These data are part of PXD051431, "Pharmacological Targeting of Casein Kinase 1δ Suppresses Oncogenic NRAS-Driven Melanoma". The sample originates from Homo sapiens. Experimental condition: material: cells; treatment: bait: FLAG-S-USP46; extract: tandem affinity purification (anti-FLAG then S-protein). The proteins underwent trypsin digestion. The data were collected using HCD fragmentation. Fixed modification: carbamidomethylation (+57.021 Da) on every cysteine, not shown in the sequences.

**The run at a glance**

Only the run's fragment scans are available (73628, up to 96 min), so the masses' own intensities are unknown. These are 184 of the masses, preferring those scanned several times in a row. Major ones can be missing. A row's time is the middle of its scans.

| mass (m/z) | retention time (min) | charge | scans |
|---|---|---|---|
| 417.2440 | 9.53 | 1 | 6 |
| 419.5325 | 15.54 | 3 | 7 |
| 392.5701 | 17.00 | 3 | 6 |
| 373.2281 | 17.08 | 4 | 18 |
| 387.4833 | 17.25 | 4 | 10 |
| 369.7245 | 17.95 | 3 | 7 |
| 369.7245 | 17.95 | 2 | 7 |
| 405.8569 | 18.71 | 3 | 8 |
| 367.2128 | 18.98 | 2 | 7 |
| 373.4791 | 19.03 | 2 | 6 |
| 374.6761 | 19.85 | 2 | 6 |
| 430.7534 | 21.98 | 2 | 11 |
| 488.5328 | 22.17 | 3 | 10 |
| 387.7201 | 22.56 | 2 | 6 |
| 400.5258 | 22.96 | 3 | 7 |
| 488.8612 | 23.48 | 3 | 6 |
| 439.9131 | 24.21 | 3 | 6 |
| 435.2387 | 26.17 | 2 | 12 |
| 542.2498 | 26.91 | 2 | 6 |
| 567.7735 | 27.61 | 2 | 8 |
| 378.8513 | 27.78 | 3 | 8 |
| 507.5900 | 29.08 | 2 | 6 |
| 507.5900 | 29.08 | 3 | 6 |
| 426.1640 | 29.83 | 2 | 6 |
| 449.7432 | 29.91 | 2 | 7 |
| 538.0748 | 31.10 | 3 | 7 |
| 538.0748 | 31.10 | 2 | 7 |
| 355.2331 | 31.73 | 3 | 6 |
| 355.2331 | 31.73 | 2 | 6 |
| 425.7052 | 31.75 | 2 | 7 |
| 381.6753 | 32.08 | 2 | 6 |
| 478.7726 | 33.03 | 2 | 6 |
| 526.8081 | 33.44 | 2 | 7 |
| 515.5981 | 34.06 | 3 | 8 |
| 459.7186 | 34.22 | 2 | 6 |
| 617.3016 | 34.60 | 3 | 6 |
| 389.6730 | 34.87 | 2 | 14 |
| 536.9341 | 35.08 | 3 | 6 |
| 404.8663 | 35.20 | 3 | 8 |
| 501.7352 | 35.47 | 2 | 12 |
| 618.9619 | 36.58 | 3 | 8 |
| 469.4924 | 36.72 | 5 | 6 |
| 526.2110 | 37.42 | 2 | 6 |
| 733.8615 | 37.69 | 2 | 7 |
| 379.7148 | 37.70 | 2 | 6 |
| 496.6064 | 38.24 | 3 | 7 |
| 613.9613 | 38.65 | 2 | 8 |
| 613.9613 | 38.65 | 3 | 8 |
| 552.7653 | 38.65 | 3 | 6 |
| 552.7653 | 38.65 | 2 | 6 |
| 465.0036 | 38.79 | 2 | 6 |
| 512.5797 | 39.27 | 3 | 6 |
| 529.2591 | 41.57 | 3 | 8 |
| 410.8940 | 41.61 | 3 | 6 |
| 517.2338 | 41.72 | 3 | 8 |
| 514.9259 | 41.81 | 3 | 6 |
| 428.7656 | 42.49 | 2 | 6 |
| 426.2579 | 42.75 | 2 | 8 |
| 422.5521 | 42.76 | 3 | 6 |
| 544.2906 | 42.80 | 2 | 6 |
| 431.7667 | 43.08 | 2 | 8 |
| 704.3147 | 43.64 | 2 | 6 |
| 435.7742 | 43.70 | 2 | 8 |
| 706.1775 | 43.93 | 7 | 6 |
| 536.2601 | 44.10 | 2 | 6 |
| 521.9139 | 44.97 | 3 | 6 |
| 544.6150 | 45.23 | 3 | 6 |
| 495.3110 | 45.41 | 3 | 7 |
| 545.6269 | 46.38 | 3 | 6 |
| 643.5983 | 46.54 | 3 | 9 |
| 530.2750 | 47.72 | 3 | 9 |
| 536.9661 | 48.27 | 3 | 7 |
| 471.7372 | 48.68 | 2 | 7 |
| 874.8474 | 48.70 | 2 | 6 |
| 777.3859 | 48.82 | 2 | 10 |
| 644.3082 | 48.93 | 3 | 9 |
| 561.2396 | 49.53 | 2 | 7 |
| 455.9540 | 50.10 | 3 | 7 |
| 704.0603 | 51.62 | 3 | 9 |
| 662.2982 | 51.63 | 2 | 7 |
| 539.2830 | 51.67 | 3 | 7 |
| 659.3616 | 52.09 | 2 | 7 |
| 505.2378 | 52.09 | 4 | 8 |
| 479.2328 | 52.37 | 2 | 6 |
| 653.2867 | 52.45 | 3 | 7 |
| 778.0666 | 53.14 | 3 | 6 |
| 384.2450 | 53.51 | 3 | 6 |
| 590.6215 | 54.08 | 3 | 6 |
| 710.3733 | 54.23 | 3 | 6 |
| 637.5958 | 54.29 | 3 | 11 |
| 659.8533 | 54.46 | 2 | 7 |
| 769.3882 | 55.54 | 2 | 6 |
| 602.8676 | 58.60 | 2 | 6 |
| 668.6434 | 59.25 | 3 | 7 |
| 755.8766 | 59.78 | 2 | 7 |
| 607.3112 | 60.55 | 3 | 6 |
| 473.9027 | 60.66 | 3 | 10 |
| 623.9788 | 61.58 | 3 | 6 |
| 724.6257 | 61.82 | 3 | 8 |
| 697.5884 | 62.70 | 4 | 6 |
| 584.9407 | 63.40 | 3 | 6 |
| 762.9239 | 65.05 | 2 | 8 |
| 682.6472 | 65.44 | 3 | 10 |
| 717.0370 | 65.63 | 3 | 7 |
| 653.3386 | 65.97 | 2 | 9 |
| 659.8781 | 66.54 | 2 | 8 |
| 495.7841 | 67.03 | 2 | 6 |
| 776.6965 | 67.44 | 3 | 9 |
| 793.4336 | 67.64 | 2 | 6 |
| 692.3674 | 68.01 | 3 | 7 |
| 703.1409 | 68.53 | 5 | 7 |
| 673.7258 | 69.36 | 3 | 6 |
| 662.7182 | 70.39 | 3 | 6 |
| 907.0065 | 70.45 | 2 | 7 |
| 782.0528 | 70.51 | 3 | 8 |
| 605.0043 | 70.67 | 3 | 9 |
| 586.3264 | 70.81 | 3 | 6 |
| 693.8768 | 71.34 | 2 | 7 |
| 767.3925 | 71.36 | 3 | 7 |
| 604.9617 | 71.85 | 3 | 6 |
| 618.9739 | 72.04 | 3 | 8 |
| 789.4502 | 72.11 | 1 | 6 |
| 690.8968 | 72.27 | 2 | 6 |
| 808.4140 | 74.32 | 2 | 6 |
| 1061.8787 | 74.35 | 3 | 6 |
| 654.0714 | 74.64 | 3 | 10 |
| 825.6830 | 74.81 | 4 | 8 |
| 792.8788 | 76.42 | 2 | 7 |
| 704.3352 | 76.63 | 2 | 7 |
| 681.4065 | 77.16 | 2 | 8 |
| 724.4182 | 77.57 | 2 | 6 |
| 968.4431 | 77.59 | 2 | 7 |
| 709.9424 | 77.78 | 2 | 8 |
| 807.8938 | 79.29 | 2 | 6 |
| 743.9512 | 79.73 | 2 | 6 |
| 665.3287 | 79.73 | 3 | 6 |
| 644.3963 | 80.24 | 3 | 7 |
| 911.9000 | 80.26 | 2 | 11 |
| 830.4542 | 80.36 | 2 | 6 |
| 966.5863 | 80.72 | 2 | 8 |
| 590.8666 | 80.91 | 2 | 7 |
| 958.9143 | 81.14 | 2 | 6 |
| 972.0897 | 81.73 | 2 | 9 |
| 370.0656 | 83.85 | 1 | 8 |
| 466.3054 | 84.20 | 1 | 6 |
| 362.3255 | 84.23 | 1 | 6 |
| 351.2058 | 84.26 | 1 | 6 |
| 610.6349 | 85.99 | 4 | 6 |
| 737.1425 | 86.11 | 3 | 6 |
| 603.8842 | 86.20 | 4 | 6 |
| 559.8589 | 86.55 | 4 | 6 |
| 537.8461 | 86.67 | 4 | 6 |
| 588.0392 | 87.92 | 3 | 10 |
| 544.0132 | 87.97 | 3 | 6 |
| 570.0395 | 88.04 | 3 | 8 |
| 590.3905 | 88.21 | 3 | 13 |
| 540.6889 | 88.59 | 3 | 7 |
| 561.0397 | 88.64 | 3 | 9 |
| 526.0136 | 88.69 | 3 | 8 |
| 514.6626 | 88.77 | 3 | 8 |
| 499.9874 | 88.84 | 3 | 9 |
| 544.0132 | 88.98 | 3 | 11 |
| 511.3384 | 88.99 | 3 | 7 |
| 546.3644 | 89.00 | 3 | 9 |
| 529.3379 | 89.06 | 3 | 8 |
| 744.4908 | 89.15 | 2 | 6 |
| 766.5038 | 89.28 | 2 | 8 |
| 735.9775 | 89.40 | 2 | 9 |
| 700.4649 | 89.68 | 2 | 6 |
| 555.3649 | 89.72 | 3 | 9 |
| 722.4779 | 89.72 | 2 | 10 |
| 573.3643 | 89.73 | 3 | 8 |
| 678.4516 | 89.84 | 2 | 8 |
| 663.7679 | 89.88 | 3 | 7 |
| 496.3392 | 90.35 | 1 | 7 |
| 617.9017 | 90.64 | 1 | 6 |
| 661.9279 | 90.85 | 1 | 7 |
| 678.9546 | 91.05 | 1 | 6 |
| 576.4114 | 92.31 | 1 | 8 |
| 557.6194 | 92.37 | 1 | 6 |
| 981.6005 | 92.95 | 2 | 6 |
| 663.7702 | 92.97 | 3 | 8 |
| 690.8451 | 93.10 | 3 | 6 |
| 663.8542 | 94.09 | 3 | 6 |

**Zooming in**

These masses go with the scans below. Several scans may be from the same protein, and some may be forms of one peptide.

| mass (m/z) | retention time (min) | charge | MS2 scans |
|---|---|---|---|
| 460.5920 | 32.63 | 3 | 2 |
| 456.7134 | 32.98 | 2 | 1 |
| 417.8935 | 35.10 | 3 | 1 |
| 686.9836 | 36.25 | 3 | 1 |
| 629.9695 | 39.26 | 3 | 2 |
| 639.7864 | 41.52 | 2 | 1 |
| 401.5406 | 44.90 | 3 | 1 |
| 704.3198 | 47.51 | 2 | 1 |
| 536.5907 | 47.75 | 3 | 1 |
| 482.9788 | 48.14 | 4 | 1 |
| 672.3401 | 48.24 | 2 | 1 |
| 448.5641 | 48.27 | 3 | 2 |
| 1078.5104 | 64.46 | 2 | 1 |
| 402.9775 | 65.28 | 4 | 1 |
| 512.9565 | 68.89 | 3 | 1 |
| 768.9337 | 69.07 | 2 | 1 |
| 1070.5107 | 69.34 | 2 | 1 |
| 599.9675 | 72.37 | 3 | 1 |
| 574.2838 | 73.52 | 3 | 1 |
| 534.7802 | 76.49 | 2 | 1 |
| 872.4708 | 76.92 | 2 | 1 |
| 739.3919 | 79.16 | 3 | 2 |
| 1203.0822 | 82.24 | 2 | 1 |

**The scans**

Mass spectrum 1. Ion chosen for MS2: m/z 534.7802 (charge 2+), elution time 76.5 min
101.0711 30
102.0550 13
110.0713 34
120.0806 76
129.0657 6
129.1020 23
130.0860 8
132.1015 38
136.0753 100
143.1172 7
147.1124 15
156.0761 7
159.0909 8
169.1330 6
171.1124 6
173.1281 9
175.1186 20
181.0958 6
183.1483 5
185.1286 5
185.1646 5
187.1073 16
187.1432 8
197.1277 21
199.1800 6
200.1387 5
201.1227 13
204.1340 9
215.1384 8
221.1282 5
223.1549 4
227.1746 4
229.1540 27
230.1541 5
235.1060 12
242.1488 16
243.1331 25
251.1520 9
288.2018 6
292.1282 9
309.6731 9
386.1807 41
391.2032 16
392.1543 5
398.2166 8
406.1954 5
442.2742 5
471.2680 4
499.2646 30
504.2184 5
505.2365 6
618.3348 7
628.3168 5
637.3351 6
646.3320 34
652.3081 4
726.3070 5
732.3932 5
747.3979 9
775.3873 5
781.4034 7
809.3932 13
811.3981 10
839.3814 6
Likeliest peptide: TFHIFYQL (confident)
Fragment annotation: 101.0711 Imm-Q, 110.0713 Imm-H, 120.0806 Imm-F, 132.1015 y1, 136.0753 Imm-Y, 221.1282 a2, 242.1488 y2-H2O, 243.1331 y2-NH3, 292.1282 internal YQ, 386.1807 b3, 398.2166 internal FHI, 406.1954 y3-NH3, 471.2680 a4, 499.2646 b4, 618.3348 a5, 628.3168 b5-H2O, 646.3320 b5, 781.4034 a6, 809.3932 b6

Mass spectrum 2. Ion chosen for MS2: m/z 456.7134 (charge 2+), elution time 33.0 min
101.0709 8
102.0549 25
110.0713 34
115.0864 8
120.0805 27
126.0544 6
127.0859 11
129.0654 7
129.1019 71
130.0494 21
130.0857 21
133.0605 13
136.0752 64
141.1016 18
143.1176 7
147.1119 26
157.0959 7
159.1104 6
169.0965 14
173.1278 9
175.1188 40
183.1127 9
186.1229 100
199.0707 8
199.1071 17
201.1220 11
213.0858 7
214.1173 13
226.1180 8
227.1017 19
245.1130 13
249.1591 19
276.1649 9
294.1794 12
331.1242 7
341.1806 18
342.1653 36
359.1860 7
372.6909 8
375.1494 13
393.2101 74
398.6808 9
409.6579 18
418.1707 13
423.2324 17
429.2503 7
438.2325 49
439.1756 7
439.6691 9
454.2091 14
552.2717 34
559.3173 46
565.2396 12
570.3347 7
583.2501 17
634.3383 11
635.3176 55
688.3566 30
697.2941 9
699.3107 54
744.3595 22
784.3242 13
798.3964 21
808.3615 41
Likeliest peptide: NVM(ox)EFTR (confident)
Fragment annotation: 102.0549 Imm-E, 120.0805 Imm-F, 175.1188 y1, 186.1229 a2, 214.1173 b2, 276.1649 y2, 423.2324 y3, 552.2717 y4, 699.3107 y5

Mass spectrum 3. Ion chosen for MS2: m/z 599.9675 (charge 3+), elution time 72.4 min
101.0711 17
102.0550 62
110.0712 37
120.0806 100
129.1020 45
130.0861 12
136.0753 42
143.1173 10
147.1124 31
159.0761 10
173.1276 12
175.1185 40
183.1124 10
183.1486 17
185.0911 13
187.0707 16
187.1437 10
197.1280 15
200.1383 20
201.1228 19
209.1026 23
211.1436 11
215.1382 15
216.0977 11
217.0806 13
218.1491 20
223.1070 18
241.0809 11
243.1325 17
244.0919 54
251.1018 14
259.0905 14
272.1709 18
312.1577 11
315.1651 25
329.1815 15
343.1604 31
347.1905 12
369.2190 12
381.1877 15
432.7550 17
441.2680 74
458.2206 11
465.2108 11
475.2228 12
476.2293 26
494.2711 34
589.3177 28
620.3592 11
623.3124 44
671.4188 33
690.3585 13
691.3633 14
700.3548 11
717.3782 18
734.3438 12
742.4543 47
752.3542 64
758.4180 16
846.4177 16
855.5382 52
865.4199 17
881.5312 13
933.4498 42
Likeliest peptide: HATALEELSEQLEQ(deam)AK (confident)
Fragment annotation: 101.0711 Imm-Q, 102.0550 Imm-E, 110.0712 Imm-H, 129.1020 y1-H2O, 130.0861 y1-NH3, 147.1124 y1, 200.1383 y2-H2O, 201.1228 y2-NH3, 209.1026 b2, 218.1491 y2, 312.1577 b6²⁺, 329.1815 y3-H2O, 347.1905 y3, 381.1877 b4, 458.2206 y4-H2O, 476.2293 y4, 494.2711 b5, 589.3177 y5, 623.3124 b6, 700.3548 y6-NH3, 717.3782 y6, 734.3438 b7-H2O, 752.3542 b7, 846.4177 y7, 933.4498 y8

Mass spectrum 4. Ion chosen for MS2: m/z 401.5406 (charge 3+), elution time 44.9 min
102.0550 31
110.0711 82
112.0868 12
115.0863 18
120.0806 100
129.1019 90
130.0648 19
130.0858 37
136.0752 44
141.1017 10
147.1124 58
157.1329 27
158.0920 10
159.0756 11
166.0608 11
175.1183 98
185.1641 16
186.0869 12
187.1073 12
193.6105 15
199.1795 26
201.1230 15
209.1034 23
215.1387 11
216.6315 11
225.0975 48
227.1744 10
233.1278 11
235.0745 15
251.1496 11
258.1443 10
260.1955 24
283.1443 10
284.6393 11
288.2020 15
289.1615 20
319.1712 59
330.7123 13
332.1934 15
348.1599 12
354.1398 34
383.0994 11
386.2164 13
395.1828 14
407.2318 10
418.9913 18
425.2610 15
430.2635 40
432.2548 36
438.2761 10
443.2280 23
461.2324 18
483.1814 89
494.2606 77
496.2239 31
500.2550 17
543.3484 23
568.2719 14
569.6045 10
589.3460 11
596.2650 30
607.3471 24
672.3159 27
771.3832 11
Likeliest peptide: SHEEILSM(ox)LK (confident)
Fragment annotation: 102.0550 Imm-E, 110.0711 Imm-H, 129.1019 y1-H2O, 130.0858 y1-NH3, 147.1124 y1, 225.0975 b2, 260.1955 y2, 348.1599 internal LSM(ox), 354.1398 b3, 407.2318 y3, 430.2635 y4-CH4SO, 483.1814 b4, 494.2606 y4, 543.3484 y5-CH4SO, 568.2719 a5, 596.2650 b5, 607.3471 y5

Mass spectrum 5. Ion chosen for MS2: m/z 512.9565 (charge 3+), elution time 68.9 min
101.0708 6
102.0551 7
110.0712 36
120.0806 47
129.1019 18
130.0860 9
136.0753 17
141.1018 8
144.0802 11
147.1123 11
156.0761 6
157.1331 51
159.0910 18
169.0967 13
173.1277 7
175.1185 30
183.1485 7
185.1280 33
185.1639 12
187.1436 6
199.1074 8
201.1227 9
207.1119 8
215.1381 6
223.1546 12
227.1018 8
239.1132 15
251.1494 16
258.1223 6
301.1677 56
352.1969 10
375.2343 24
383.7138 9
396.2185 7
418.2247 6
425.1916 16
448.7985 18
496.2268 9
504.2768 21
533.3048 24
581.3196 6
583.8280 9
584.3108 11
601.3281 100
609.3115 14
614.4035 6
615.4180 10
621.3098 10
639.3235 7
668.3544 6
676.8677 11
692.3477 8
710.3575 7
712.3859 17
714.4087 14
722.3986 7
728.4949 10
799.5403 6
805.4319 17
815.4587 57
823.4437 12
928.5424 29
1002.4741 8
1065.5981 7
Likeliest peptide: IAWTHITIPESLR (confident)
Fragment annotation: 102.0551 Imm-E, 110.0712 Imm-H, 157.1331 a2, 159.0910 Imm-W, 173.1277 internal SL-CO, 175.1185 y1, 185.1280 b2, 187.1436 internal IT-CO, 199.1074 internal PE-CO, 201.1227 internal SL, 215.1381 internal IT, 223.1546 internal HI-CO, 227.1018 internal PE, 239.1132 internal TH, 251.1494 internal HI, 258.1223 internal AW, 301.1677 y5²⁺, 352.1969 internal THI, 375.2343 y3, 425.1916 internal WTH, 496.2268 internal AWTH, 504.2768 y4, 533.3048 y9²⁺, 581.3196 a5, 583.8280 y10²⁺, 601.3281 y5, 609.3115 b5, 668.3544 y11-NH3²⁺, 676.8677 y11²⁺, 712.3859 y12²⁺, 714.4087 y6, 722.3986 b6, 805.4319 b7-H2O, 815.4587 y7, 823.4437 b7, 928.5424 y8, 1065.5981 y9

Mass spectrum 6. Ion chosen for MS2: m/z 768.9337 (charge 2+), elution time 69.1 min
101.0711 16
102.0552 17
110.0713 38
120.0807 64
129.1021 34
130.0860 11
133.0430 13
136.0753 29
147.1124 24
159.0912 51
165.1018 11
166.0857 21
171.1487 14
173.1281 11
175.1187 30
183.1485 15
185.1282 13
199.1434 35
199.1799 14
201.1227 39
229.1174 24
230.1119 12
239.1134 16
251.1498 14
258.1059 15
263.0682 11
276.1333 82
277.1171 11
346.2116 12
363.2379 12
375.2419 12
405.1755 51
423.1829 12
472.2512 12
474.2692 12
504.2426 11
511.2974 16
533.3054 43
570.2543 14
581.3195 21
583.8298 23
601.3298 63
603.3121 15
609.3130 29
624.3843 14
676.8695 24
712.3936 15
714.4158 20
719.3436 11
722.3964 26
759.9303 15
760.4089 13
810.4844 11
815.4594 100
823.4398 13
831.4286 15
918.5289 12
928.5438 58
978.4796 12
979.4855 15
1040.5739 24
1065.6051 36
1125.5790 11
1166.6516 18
Same neutral mass as scan 5, at another charge and at about the same time. Recurring here: that scan's y6, y7, y8, y9, y9²⁺, y10²⁺, y11²⁺ and y12²⁺.
Likeliest peptide: IAWTHITIPESLR (confident)
Fragment annotation: 102.0552 Imm-E, 110.0713 Imm-H, 159.0912 Imm-W, 173.1281 internal SL-CO, 175.1187 y1, 185.1282 b2, 201.1227 internal SL, 239.1134 internal TH, 251.1498 internal HI, 472.2512 b4, 533.3054 y9²⁺, 581.3195 a5, 583.8298 y10²⁺, 601.3298 y5, 609.3130 b5, 676.8695 y11²⁺, 712.3936 y12²⁺, 714.4158 y6, 722.3964 b6, 759.9303 p-H2O²⁺, 760.4089 p-NH3²⁺, 815.4594 y7, 823.4398 b7, 928.5438 y8, 1065.6051 y9, 1166.6516 y10

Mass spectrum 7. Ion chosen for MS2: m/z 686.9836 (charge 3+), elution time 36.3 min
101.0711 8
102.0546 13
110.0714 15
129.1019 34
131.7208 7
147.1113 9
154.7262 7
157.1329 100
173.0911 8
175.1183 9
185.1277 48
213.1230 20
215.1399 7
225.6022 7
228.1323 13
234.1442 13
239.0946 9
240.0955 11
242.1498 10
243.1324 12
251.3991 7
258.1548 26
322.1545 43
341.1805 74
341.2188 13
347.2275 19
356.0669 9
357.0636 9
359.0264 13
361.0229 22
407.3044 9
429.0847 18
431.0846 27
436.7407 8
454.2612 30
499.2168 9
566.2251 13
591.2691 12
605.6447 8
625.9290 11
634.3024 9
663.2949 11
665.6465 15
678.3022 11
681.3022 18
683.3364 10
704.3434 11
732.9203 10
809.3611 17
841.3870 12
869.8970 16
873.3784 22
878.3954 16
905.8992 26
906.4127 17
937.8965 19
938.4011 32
Likeliest peptide: ALEEETKNHEAQIQ(deam)DM(ox)R (possible)
Fragment annotation: 101.0711 Imm-Q, 102.0546 Imm-E, 110.0714 Imm-H, 157.1329 a2, 175.1183 y1, 185.1277 b2, 258.1548 y2-CH4SO, 322.1545 y2, 566.2251 y4, 591.2691 b10²⁺, 665.6465 p-CH4SO³⁺, 681.3022 p-NH3³⁺, 841.3870 y14-CH4SO²⁺, 873.3784 y14²⁺, 878.3954 y7, 937.8965 y15²⁺, 938.4011 y15²⁺ M+1

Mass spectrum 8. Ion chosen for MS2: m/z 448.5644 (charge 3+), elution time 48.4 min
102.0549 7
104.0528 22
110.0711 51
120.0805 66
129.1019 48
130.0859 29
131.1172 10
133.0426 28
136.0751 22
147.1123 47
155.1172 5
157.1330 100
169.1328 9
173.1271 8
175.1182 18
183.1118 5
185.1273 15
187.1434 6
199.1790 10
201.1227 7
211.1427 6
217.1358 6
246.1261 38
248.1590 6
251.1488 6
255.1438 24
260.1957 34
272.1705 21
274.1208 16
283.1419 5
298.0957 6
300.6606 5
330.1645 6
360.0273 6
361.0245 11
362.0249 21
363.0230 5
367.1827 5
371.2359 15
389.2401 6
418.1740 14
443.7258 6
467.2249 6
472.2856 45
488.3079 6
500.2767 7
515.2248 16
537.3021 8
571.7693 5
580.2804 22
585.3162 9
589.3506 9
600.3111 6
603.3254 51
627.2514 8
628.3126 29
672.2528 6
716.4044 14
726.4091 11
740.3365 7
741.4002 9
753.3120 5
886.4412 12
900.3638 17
Likeliest peptide: ALCLCHTVEIK (confident)
Fragment annotation: 102.0549 Imm-E, 110.0711 Imm-H, 129.1019 y1-H2O, 130.0859 y1-NH3, 133.0426 Imm-C(cam), 147.1123 y1, 157.1330 a2, 185.1273 b2, 260.1957 y2, 330.1645 internal TVE, 389.2401 y3, 443.7258 y7²⁺, 467.2249 internal HTVE, 488.3079 y4, 571.7693 y9-NH3²⁺, 580.2804 y9²⁺, 589.3506 y5, 628.3126 y10-NH3²⁺, 726.4091 y6, 886.4412 y7

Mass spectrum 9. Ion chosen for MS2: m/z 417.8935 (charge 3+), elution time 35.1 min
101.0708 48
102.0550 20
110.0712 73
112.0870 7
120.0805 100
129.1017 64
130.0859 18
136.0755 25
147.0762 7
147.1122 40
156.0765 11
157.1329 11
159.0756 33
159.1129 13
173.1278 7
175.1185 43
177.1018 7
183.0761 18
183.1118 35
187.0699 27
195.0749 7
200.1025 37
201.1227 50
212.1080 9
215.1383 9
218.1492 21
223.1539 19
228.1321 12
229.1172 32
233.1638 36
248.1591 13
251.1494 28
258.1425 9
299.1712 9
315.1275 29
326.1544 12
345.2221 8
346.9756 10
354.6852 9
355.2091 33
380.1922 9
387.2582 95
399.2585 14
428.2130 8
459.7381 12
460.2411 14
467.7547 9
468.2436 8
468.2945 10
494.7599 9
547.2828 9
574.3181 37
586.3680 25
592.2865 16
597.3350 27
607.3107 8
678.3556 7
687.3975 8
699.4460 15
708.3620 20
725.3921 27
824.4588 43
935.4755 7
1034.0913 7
Likeliest peptide: LDAQVQELHAK (confident)
Fragment annotation: 101.0708 Imm-Q, 102.0550 Imm-E, 110.0712 Imm-H, 129.1017 y1-H2O, 130.0859 y1-NH3, 147.1122 y1, 201.1227 a2, 218.1492 y2, 229.1172 b2, 299.1712 y5²⁺, 315.1275 internal DAQ, 354.6852 y6-NH3²⁺, 355.2091 y3, 380.1922 internal ELH, 428.2130 b4, 467.7547 y8-H2O²⁺, 468.2436 y8-NH3²⁺, 468.2945 y4, 597.3350 y5, 708.3620 y6-NH3, 725.3921 y6, 824.4588 y7

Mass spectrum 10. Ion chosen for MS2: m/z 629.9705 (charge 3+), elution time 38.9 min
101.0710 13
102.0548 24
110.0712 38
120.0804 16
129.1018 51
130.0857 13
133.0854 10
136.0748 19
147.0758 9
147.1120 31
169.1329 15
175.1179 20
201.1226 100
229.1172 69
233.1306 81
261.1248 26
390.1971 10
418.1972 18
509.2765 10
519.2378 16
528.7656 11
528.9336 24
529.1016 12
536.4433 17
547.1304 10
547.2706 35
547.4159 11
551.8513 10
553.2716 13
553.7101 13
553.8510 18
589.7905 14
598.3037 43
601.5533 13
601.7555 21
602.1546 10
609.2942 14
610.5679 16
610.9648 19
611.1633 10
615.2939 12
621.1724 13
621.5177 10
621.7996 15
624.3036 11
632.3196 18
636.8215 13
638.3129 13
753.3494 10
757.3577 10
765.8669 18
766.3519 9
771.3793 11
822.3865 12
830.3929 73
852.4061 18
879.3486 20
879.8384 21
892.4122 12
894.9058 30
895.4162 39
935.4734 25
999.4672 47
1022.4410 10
Likeliest peptide: VEEEEERNQILQ(deam)NEK (probable)
Fragment annotation: 101.0710 Imm-Q, 102.0548 Imm-E, 129.1018 y1-H2O, 130.0857 y1-NH3, 147.1120 y1, 201.1226 a2, 229.1172 b2, 390.1971 y3, 519.2378 y4, 615.2939 y5-NH3, 632.3196 y5, 636.8215 y10²⁺, 757.3577 y12-NH3²⁺, 765.8669 y12²⁺, 830.3929 y13²⁺, 894.9058 y14²⁺

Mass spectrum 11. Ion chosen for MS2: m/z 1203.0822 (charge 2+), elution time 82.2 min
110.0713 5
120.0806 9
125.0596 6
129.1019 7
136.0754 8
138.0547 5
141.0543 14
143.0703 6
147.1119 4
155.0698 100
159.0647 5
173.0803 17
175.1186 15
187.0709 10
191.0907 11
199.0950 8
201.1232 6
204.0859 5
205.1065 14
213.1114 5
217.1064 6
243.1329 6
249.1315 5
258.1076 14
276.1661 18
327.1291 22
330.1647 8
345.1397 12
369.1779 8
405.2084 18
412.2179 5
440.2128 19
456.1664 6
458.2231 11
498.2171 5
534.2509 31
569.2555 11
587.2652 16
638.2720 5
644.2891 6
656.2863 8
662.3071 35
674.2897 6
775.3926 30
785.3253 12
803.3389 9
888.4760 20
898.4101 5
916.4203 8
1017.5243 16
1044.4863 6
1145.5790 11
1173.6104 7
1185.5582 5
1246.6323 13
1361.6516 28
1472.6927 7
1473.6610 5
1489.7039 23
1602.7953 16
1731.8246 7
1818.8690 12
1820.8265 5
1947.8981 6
Likeliest peptide: DAASLESQ(deam)LQDTQELLQEETR (probable)
Fragment annotation: 175.1186 y1, 187.0709 b2, 201.1232 internal SL, 243.1329 internal LE, 258.1076 b3, 276.1661 y2, 327.1291 b4-H2O, 330.1647 internal SLE, 345.1397 b4, 405.2084 y3, 440.2128 b5-H2O, 458.2231 b5, 534.2509 y4, 569.2555 b6-H2O, 587.2652 b6, 656.2863 b7-H2O, 662.3071 y5, 775.3926 y6, 785.3253 b8-H2O, 803.3389 b8, 888.4760 y7, 898.4101 b9-H2O, 916.4203 b9, 1017.5243 y8, 1044.4863 b10, 1145.5790 y9, 1246.6323 y10, 1361.6516 y11, 1472.6927 y12-NH3, 1489.7039 y12, 1602.7953 y13, 1731.8246 y14, 1818.8690 y15, 1947.8981 y16

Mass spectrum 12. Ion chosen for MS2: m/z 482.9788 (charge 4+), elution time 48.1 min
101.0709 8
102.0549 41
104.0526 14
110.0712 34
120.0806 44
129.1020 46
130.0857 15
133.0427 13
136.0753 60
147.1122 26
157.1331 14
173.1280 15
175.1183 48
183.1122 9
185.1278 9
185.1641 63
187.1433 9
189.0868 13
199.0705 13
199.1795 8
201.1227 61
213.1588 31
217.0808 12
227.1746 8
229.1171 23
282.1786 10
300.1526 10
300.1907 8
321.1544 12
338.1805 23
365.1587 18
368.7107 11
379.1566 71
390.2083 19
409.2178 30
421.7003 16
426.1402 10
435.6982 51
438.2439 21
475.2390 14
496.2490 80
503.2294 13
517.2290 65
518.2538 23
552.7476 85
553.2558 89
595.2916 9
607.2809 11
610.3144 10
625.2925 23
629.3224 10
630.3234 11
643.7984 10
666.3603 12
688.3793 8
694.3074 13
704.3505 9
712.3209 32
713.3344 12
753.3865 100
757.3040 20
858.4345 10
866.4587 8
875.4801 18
Likeliest peptide: (fo)-HEMPPHIYAISESAYR (probable)
Fragment annotation: 102.0549 Imm-E, 104.0526 Imm-M, 110.0712 Imm-H, 136.0753 Imm-Y, 157.1331 internal AI-CO, 173.1280 internal IS-CO, 175.1183 y1, 183.1122 internal IS-H2O, 185.1278 internal AI, 189.0868 internal SE-CO, 199.0705 internal SE-H2O, 201.1227 internal IS, 217.0808 internal SE, 321.1544 y2-NH3, 338.1805 y2, 379.1566 b6²⁺, 409.2178 y3, 426.1402 b3, 435.6982 b7²⁺, 496.2490 y4, 517.2290 b8²⁺, 552.7476 b9²⁺, 607.2809 y5-H2O, 625.2925 y5, 643.7984 b11-H2O²⁺, 694.3074 y6-H2O, 712.3209 y6, 757.3040 b6

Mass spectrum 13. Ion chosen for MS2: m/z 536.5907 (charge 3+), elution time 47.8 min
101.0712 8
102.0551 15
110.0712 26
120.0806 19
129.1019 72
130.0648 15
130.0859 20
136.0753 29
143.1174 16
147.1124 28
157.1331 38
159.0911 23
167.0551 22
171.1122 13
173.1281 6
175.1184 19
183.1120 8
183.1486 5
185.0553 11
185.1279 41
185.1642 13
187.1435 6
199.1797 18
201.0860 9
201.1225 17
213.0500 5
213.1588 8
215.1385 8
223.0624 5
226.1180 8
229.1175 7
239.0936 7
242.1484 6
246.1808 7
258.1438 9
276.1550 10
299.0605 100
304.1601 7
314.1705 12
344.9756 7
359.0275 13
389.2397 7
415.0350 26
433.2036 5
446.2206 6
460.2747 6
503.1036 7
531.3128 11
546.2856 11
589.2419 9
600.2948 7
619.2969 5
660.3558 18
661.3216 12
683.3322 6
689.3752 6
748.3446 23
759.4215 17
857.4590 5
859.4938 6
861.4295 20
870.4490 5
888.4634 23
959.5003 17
Likeliest peptide: NKQ(deam)EVM(ox)ISDLEER (possible); alternatively N(deam)KQEVM(ox)ISDLEER (unlikely)
The doubt is over which residue is modified.
Fragment annotation for the leading candidate: 102.0551 Imm-E, 175.1184 y1, 226.1180 b2-NH3, 304.1601 y2, 433.2036 y3, 546.2856 y4, 600.2948 b5, 683.3322 b6-CH4SO, 748.3446 y6, 861.4295 y7

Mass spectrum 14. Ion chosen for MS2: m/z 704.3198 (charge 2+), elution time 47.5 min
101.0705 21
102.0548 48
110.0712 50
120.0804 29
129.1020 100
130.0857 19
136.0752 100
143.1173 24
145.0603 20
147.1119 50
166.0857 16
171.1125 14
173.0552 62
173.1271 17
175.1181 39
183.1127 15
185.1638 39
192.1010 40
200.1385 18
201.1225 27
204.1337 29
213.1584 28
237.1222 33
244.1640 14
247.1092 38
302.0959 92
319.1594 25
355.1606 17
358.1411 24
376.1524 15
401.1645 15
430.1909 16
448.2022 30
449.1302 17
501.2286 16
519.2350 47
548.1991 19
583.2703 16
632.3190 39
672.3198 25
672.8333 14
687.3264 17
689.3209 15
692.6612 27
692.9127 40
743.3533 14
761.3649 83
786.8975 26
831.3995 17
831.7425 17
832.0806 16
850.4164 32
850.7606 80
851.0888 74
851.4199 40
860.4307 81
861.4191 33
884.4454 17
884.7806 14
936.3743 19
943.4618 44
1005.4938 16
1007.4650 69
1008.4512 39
Likeliest peptide: GDEVM(ox)VELAEN(deam)GK (confident)
Fragment annotation: 102.0548 Imm-E, 129.1020 y1-H2O, 130.0857 y1-NH3, 145.0603 a2, 147.1119 y1, 173.0552 b2, 204.1337 y2, 302.0959 b3, 319.1594 y3, 358.1411 internal EVM(ox)-H2O, 376.1524 internal EVM(ox), 401.1645 b4, 430.1909 y4-H2O, 448.2022 y4, 501.2286 y5-H2O, 519.2350 y5, 548.1991 b5, 583.2703 b6-CH4SO, 632.3190 y6, 672.3198 p-CH4SO²⁺, 743.3533 y7-H2O, 761.3649 y7, 860.4307 y8, 943.4618 y9-CH4SO, 1007.4650 y9

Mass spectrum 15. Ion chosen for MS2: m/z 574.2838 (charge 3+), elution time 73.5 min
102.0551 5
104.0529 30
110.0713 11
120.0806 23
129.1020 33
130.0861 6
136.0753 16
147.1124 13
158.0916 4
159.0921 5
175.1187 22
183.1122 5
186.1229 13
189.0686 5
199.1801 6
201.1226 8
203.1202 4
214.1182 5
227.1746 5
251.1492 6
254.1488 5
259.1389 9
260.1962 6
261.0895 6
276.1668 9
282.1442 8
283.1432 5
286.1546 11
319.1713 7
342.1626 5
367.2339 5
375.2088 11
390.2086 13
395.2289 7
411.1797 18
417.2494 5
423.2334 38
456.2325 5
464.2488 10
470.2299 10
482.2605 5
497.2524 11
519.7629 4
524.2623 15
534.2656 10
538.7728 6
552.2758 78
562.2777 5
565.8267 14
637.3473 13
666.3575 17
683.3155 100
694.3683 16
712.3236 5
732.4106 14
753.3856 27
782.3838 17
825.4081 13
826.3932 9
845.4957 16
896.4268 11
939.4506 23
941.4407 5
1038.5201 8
Against scan 2, the neutral mass is about 808.42 Da heavier. The peaks in common include that scan's y1, y2, y3 and y4.
Likeliest peptide: LCHLLGMNVMEFTR (confident)
Fragment annotation: 102.0551 Imm-E, 104.0529 Imm-M, 110.0713 Imm-H, 120.0806 Imm-F, 158.0916 y1-NH3, 175.1187 y1, 186.1229 internal NV-CO, 189.0686 internal GM, 199.1801 internal LL-CO, 214.1182 internal NV, 227.1746 internal LL, 251.1492 internal HL, 259.1389 y2-NH3, 261.0895 internal ME, 276.1668 y2, 342.1626 y5²⁺, 411.1797 b3, 423.2334 y3, 470.2299 b8²⁺, 519.7629 b9²⁺, 524.2623 b4, 534.2656 y4-H2O, 552.2758 y4, 637.3473 b5, 683.3155 y5, 694.3683 b6, 782.3838 y6, 825.4081 b7, 896.4268 y7, 939.4506 b8, 1038.5201 b9

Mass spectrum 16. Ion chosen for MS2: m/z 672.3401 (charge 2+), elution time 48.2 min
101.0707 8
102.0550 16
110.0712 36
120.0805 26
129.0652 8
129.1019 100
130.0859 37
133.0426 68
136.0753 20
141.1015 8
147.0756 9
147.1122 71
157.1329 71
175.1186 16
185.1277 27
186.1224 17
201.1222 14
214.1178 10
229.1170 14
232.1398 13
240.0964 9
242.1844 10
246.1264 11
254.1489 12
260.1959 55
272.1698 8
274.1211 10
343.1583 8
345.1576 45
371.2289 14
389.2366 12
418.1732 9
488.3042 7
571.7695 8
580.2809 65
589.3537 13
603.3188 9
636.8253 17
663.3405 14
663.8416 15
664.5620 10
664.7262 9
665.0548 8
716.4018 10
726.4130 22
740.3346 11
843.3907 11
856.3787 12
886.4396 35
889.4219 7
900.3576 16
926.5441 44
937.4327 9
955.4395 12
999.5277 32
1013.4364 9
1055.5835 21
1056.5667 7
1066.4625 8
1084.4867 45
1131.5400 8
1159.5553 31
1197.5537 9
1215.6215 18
Same neutral mass as scan 8, at another charge and at about the same time. Recurring here: that scan's y1, y2, y3, y4, y5, y6, y7 and y9²⁺.
Likeliest peptide: ALCLCHTVEIK (confident)
Fragment annotation: 102.0550 Imm-E, 110.0712 Imm-H, 129.1019 y1-H2O, 130.0859 y1-NH3, 133.0426 Imm-C(cam), 147.1122 y1, 157.1329 a2, 185.1277 b2, 201.1222 internal TV, 229.1170 internal VE, 242.1844 y2-H2O, 246.1264 internal LC-CO, 260.1959 y2, 274.1211 internal LC, 345.1576 b3, 371.2289 y3-H2O, 389.2366 y3, 488.3042 y4, 571.7695 y9-NH3²⁺, 580.2809 y9²⁺, 589.3537 y5, 636.8253 y10²⁺, 663.3405 p-H2O²⁺, 663.8416 p-H2O²⁺ M+1, 726.4130 y6, 856.3787 b7, 886.4396 y7, 937.4327 b8-H2O, 955.4395 b8, 999.5277 y8, 1084.4867 b9, 1159.5553 y9
Likely also present: KCEPIIMTVPR (2+), giving 175.1186 y1, 272.1698 y2, 418.1732 b3, 926.5441 y8, 1055.5835 y9, 1215.6215 y10

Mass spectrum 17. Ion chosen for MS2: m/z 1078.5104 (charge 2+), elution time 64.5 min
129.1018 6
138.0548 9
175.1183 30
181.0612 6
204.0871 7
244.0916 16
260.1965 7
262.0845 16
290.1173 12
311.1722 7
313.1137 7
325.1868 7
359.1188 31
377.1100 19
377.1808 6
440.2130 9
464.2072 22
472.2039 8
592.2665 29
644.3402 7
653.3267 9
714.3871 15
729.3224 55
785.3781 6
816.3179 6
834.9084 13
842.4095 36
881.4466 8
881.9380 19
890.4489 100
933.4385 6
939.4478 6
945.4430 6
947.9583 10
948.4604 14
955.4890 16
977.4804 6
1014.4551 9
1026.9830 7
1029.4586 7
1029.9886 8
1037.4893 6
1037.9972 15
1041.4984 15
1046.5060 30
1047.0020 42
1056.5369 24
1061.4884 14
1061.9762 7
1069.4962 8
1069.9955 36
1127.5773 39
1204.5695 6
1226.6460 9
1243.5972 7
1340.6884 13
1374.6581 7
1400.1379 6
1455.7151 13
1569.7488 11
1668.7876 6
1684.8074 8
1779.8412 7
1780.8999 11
Likeliest peptide: NM(ox)DPLNDNVATLLHQSSDR (confident)
Fragment annotation: 175.1183 y1, 262.0845 b2, 313.1137 b3-CH4SO, 325.1868 internal PLN, 377.1100 b3, 377.1808 y3, 440.2130 internal DPLN, 464.2072 y4, 592.2665 y5, 653.3267 internal PLNDNV, 729.3224 y6, 785.3781 y14²⁺, 816.3179 b7, 842.4095 y7, 881.4466 y16-H2O²⁺, 881.9380 y16-NH3²⁺, 890.4489 y16²⁺, 939.4478 y17-NH3²⁺, 947.9583 y17²⁺, 948.4604 y17²⁺ M+1, 955.4890 y8, 1046.5060 p-CH4SO²⁺, 1047.0020 p-CH4SO²⁺ M+1, 1056.5369 y9, 1069.4962 p-H2O²⁺, 1069.9955 p-NH3²⁺, 1127.5773 y10, 1226.6460 y11, 1340.6884 y12, 1455.7151 y13, 1569.7488 y14, 1779.8412 b16

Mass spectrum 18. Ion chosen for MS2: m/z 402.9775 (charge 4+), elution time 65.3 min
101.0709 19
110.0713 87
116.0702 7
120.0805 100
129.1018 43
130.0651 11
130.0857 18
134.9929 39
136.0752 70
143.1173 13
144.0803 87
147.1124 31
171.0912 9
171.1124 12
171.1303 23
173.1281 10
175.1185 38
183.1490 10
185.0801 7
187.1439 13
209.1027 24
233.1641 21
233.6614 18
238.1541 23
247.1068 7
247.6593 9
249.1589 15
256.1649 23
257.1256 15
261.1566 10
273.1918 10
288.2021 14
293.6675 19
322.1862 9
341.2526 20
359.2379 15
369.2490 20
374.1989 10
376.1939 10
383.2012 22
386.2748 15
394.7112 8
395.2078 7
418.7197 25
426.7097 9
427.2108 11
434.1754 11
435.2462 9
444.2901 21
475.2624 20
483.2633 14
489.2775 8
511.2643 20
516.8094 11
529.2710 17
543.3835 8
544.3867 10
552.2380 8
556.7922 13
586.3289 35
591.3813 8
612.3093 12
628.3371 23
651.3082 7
Likeliest peptide: (fo)-KVIQYLAHVASSHK (possible); alternatively K(fo)VIQYLAHVASSHK (unlikely)
The doubt is over which residue is modified.
Fragment annotation for the leading candidate: 101.0709 Imm-Q, 110.0713 Imm-H, 129.1018 a1, 130.0857 y1-NH3, 136.0752 Imm-Y, 147.1124 y1, 238.1541 b2-H2O, 249.1589 b4²⁺, 256.1649 b2, 322.1862 internal LAH, 341.2526 a3, 369.2490 b3, 374.1989 y7-H2O²⁺, 383.2012 y7²⁺, 418.7197 y8²⁺, 475.2624 y9²⁺, 511.2643 y5-H2O, 529.2710 y5, 556.7922 y10²⁺, 612.3093 y11-NH3²⁺, 628.3371 y6

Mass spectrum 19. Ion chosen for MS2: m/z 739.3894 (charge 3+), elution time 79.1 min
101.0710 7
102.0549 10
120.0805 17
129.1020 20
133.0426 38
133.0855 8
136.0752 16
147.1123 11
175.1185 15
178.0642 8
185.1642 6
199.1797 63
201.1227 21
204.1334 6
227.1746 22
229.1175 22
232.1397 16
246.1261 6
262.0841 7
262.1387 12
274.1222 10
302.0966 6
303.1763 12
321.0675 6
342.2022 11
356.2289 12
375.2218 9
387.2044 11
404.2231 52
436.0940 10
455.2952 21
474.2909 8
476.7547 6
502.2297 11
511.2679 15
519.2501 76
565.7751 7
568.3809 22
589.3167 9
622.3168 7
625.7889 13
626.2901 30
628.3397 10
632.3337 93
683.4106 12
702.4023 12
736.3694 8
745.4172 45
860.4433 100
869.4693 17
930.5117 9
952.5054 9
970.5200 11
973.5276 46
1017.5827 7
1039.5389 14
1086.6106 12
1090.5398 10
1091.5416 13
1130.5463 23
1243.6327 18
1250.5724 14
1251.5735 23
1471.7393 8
Likeliest peptide: PSTGVITTVSHYLDREVVDK (likely)
Fragment annotation: 102.0549 Imm-E, 129.1020 y1-H2O, 136.0752 Imm-Y, 147.1123 y1, 262.1387 y2, 589.3167 y5, 622.3168 b12²⁺, 736.3694 b14²⁺, 745.4172 y6, 860.4433 y7, 973.5276 y8, 1243.6327 b12, 1471.7393 b14

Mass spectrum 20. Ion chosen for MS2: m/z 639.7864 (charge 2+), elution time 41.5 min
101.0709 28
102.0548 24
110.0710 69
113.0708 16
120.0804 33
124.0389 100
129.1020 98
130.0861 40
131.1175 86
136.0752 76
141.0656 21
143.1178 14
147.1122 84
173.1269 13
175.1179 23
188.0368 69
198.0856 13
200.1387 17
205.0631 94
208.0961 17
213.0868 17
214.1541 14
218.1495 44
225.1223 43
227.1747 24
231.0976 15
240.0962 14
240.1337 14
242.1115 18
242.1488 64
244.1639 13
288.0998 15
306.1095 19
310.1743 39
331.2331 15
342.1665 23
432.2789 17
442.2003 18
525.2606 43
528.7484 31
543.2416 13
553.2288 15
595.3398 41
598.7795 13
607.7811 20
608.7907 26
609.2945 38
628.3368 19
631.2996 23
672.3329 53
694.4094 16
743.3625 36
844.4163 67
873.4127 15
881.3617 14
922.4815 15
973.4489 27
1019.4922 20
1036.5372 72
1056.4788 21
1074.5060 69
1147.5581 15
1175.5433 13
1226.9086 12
Likeliest peptide: GM(ox)TETAFGSAYK (confident)
Fragment annotation: 102.0548 Imm-E, 120.0804 Imm-F, 129.1020 y1-H2O, 130.0861 y1-NH3, 136.0752 Imm-Y, 141.0656 b2-CH4SO, 147.1122 y1, 205.0631 b2, 242.1115 b3-CH4SO, 288.0998 b3-H2O, 306.1095 b3, 310.1743 y2, 525.2606 y5, 528.7484 y10-H2O²⁺, 543.2416 b6-CH4SO, 607.7811 p-CH4SO²⁺, 672.3329 y6, 743.3625 y7, 844.4163 y8, 973.4489 y9, 1074.5060 y10

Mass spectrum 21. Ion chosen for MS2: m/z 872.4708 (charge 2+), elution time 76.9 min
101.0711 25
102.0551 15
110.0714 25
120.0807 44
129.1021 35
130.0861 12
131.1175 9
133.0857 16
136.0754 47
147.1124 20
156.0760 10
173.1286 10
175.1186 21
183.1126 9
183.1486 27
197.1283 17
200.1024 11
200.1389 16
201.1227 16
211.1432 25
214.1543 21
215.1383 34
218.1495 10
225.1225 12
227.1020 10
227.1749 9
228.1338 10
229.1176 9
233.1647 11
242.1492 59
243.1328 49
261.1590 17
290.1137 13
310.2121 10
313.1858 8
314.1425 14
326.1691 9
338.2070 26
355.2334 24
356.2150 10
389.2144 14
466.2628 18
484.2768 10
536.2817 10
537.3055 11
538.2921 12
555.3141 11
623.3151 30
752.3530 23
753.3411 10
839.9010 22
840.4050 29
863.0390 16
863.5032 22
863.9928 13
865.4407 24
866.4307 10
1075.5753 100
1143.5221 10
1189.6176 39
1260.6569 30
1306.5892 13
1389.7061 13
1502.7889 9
Likeliest peptide: QLLQ(deam)ANPILESFGNAK (probable)
Fragment annotation: 101.0711 a1, 102.0551 Imm-E, 120.0807 Imm-F, 129.1021 y1-H2O, 130.0861 y1-NH3, 147.1124 y1, 183.1486 internal PI-CO, 200.1389 y2-H2O, 201.1227 y2-NH3, 211.1432 internal PI, 214.1543 a2, 215.1383 internal LQ(deam)-CO, 218.1495 y2, 225.1225 b2-NH3, 227.1749 internal LL, 242.1492 b2, 243.1328 internal LQ(deam), 338.2070 b3-NH3, 355.2334 b3, 356.2150 internal LLQ(deam), 389.2144 y4, 466.2628 b4-H2O, 484.2768 b4, 536.2817 y5, 537.3055 b5-H2O, 538.2921 y10²⁺, 555.3141 b5, 623.3151 y6, 752.3530 y7, 865.4407 y8, 1075.5753 y10, 1189.6176 y11, 1260.6569 y12, 1389.7061 y13, 1502.7889 y14

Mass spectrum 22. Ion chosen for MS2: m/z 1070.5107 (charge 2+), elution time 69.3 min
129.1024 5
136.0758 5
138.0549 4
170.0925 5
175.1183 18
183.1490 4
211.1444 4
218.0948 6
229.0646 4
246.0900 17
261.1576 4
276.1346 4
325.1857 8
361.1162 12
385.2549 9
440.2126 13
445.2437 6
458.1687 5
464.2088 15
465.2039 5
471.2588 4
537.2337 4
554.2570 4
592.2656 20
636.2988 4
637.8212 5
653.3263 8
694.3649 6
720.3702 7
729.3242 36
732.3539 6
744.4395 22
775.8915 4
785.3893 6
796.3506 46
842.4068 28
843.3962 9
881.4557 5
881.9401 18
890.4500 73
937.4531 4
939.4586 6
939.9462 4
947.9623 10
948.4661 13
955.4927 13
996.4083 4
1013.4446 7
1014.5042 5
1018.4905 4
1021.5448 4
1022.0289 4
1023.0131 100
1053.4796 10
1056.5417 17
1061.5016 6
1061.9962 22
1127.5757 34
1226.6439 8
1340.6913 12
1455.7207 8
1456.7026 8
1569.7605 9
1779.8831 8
Against scan 17, this peptide measures about 16.00 Da lighter. Shared peaks include scan 17's y10, y11, y12, y13, y14, y14²⁺, y16²⁺ and y17²⁺. Shifted by that mass: scan 17's b2 to 246.0900, b3 to 361.1162.
Likeliest peptide: NMDPLNDNVATLLHQSSDR (confident)
Fragment annotation: 175.1183 y1, 183.1490 internal PL-CO, 211.1444 internal PL, 218.0948 a2, 229.0646 b2-NH3, 246.0900 b2, 325.1857 internal PLN, 361.1162 b3, 440.2126 internal DPLN, 458.1687 b4, 464.2088 y4, 554.2570 internal PLNDN, 592.2656 y5, 653.3263 internal PLNDNV, 729.3242 y6, 785.3893 y14²⁺, 842.4068 y7, 881.9401 y16-NH3²⁺, 890.4500 y16²⁺, 939.4586 y17-NH3²⁺, 947.9623 y17²⁺, 948.4661 y17²⁺ M+1, 955.4927 y8, 996.4083 b9-NH3, 1056.5417 y9, 1061.5016 p-H2O²⁺, 1061.9962 p-NH3²⁺, 1127.5757 y10, 1226.6439 y11, 1340.6913 y12, 1455.7207 y13, 1569.7605 y14, 1779.8831 y16

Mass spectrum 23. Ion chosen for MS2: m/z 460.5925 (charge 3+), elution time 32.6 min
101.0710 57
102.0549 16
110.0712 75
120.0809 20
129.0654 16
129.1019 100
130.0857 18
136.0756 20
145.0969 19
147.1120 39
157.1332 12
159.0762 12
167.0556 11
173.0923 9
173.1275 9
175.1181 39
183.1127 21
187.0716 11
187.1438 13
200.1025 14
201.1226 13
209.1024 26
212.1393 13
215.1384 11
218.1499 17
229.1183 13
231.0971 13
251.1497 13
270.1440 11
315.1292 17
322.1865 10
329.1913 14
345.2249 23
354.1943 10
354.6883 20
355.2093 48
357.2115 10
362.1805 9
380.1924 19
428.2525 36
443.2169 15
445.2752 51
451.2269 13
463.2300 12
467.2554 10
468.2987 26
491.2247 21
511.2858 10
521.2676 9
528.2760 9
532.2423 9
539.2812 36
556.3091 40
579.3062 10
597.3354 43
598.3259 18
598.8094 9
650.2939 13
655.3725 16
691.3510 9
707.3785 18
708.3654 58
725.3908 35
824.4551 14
Compared with scan 9, this peptide measures about 128.10 Da heavier. Recurring here: that scan's y1, y2, y3, y4, y5, y6 and y7. Moved by the same mass: that scan's b2 to 357.2115 (b3 here), b4 to 556.3091 (b5 here).
Likeliest peptide: KLDAQVQELHAK (confident)
Fragment annotation: 101.0710 Imm-Q, 102.0549 Imm-E, 110.0712 Imm-H, 129.1019 y1-H2O, 130.0857 y1-NH3, 147.1120 y1, 159.0762 internal DA-CO, 187.0716 internal DA, 200.1025 internal AQ, 201.1226 y2-NH3, 209.1024 internal HA, 218.1499 y2, 229.1183 internal LD, 251.1497 internal LH, 270.1440 b5-NH3²⁺, 315.1292 internal DAQ, 322.1865 internal LHA, 354.1943 y6-H2O²⁺, 354.6883 y6-NH3²⁺, 355.2093 y3, 357.2115 b3, 362.1805 internal ELH-H2O, 380.1924 internal ELH, 428.2525 b4, 451.2269 internal ELHA, 468.2987 y4, 539.2812 b5-NH3, 556.3091 b5, 597.3354 y5, 655.3725 b6, 707.3785 y6-H2O, 708.3654 y6-NH3, 725.3908 y6, 824.4551 y7

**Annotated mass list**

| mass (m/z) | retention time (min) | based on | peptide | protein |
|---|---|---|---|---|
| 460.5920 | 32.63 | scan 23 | KLDAQVQELHAK | MYH10 |
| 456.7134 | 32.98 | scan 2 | NVM(ox)EFTR | MYH10 |
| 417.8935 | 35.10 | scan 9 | LDAQVQELHAK | MYH10 |
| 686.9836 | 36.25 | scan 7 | ALEEETKNHEAQIQ(deam)DM(ox)R (uncertain) | MYH10, if the peptide is right |
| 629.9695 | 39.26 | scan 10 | VEEEEERNQILQ(deam)NEK | MYH10 |
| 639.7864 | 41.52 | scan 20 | GM(ox)TETAFGSAYK | MYH10 |
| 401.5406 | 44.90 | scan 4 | SHEEILSM(ox)LK | MYH10 |
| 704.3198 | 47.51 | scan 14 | GDEVM(ox)VELAEN(deam)GK | MYH10 |
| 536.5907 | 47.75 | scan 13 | NKQ(deam)EVM(ox)ISDLEER (site uncertain) | MYH10 |
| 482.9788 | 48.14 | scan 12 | (fo)-HEMPPHIYAISESAYR | MYH10 |
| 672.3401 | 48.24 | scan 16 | ALCLCHTVEIK | ATP11C |
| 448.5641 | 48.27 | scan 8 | ALCLCHTVEIK | ATP11C |
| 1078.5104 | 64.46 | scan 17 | NM(ox)DPLNDNVATLLHQSSDR | MYH10 |
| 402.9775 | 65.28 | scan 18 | (fo)-KVIQYLAHVASSHK (site uncertain) | MYH10 |
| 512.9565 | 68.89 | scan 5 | IAWTHITIPESLR | TOLLIP |
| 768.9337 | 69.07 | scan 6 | IAWTHITIPESLR | TOLLIP |
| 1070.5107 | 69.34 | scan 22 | NMDPLNDNVATLLHQSSDR | MYH10 |
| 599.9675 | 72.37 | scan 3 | HATALEELSEQLEQ(deam)AK | MYH10 |
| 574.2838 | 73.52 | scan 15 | LCHLLGMNVMEFTR | MYH10 |
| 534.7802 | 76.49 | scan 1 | TFHIFYQL | MYH10 |
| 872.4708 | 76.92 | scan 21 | QLLQ(deam)ANPILESFGNAK | MYH10 |
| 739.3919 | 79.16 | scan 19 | PSTGVITTVSHYLDREVVDK (uncertain) | DSC3, a contaminant, if the peptide is right |
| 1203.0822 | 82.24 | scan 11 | DAASLESQ(deam)LQDTQELLQEETR | MYH10 |

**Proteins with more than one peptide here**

- Scans 1, 2, 3, 4, 9, 10, 11, 12, 13, 14, 15, 17, 18, 20, 21, 22 and 23: 16 peptides of Myosin-10 (MYH10, P35580). These scans cover residues 55-67, 148-163, 190-203, 217-232, 280-287, 339-348, 381-394, 595-613, 633-644, 931-945, 1030-1042, 1201-1216, 1256-1267 and 1309-1329 of its 1976 residues. Scan 7 may belong here too.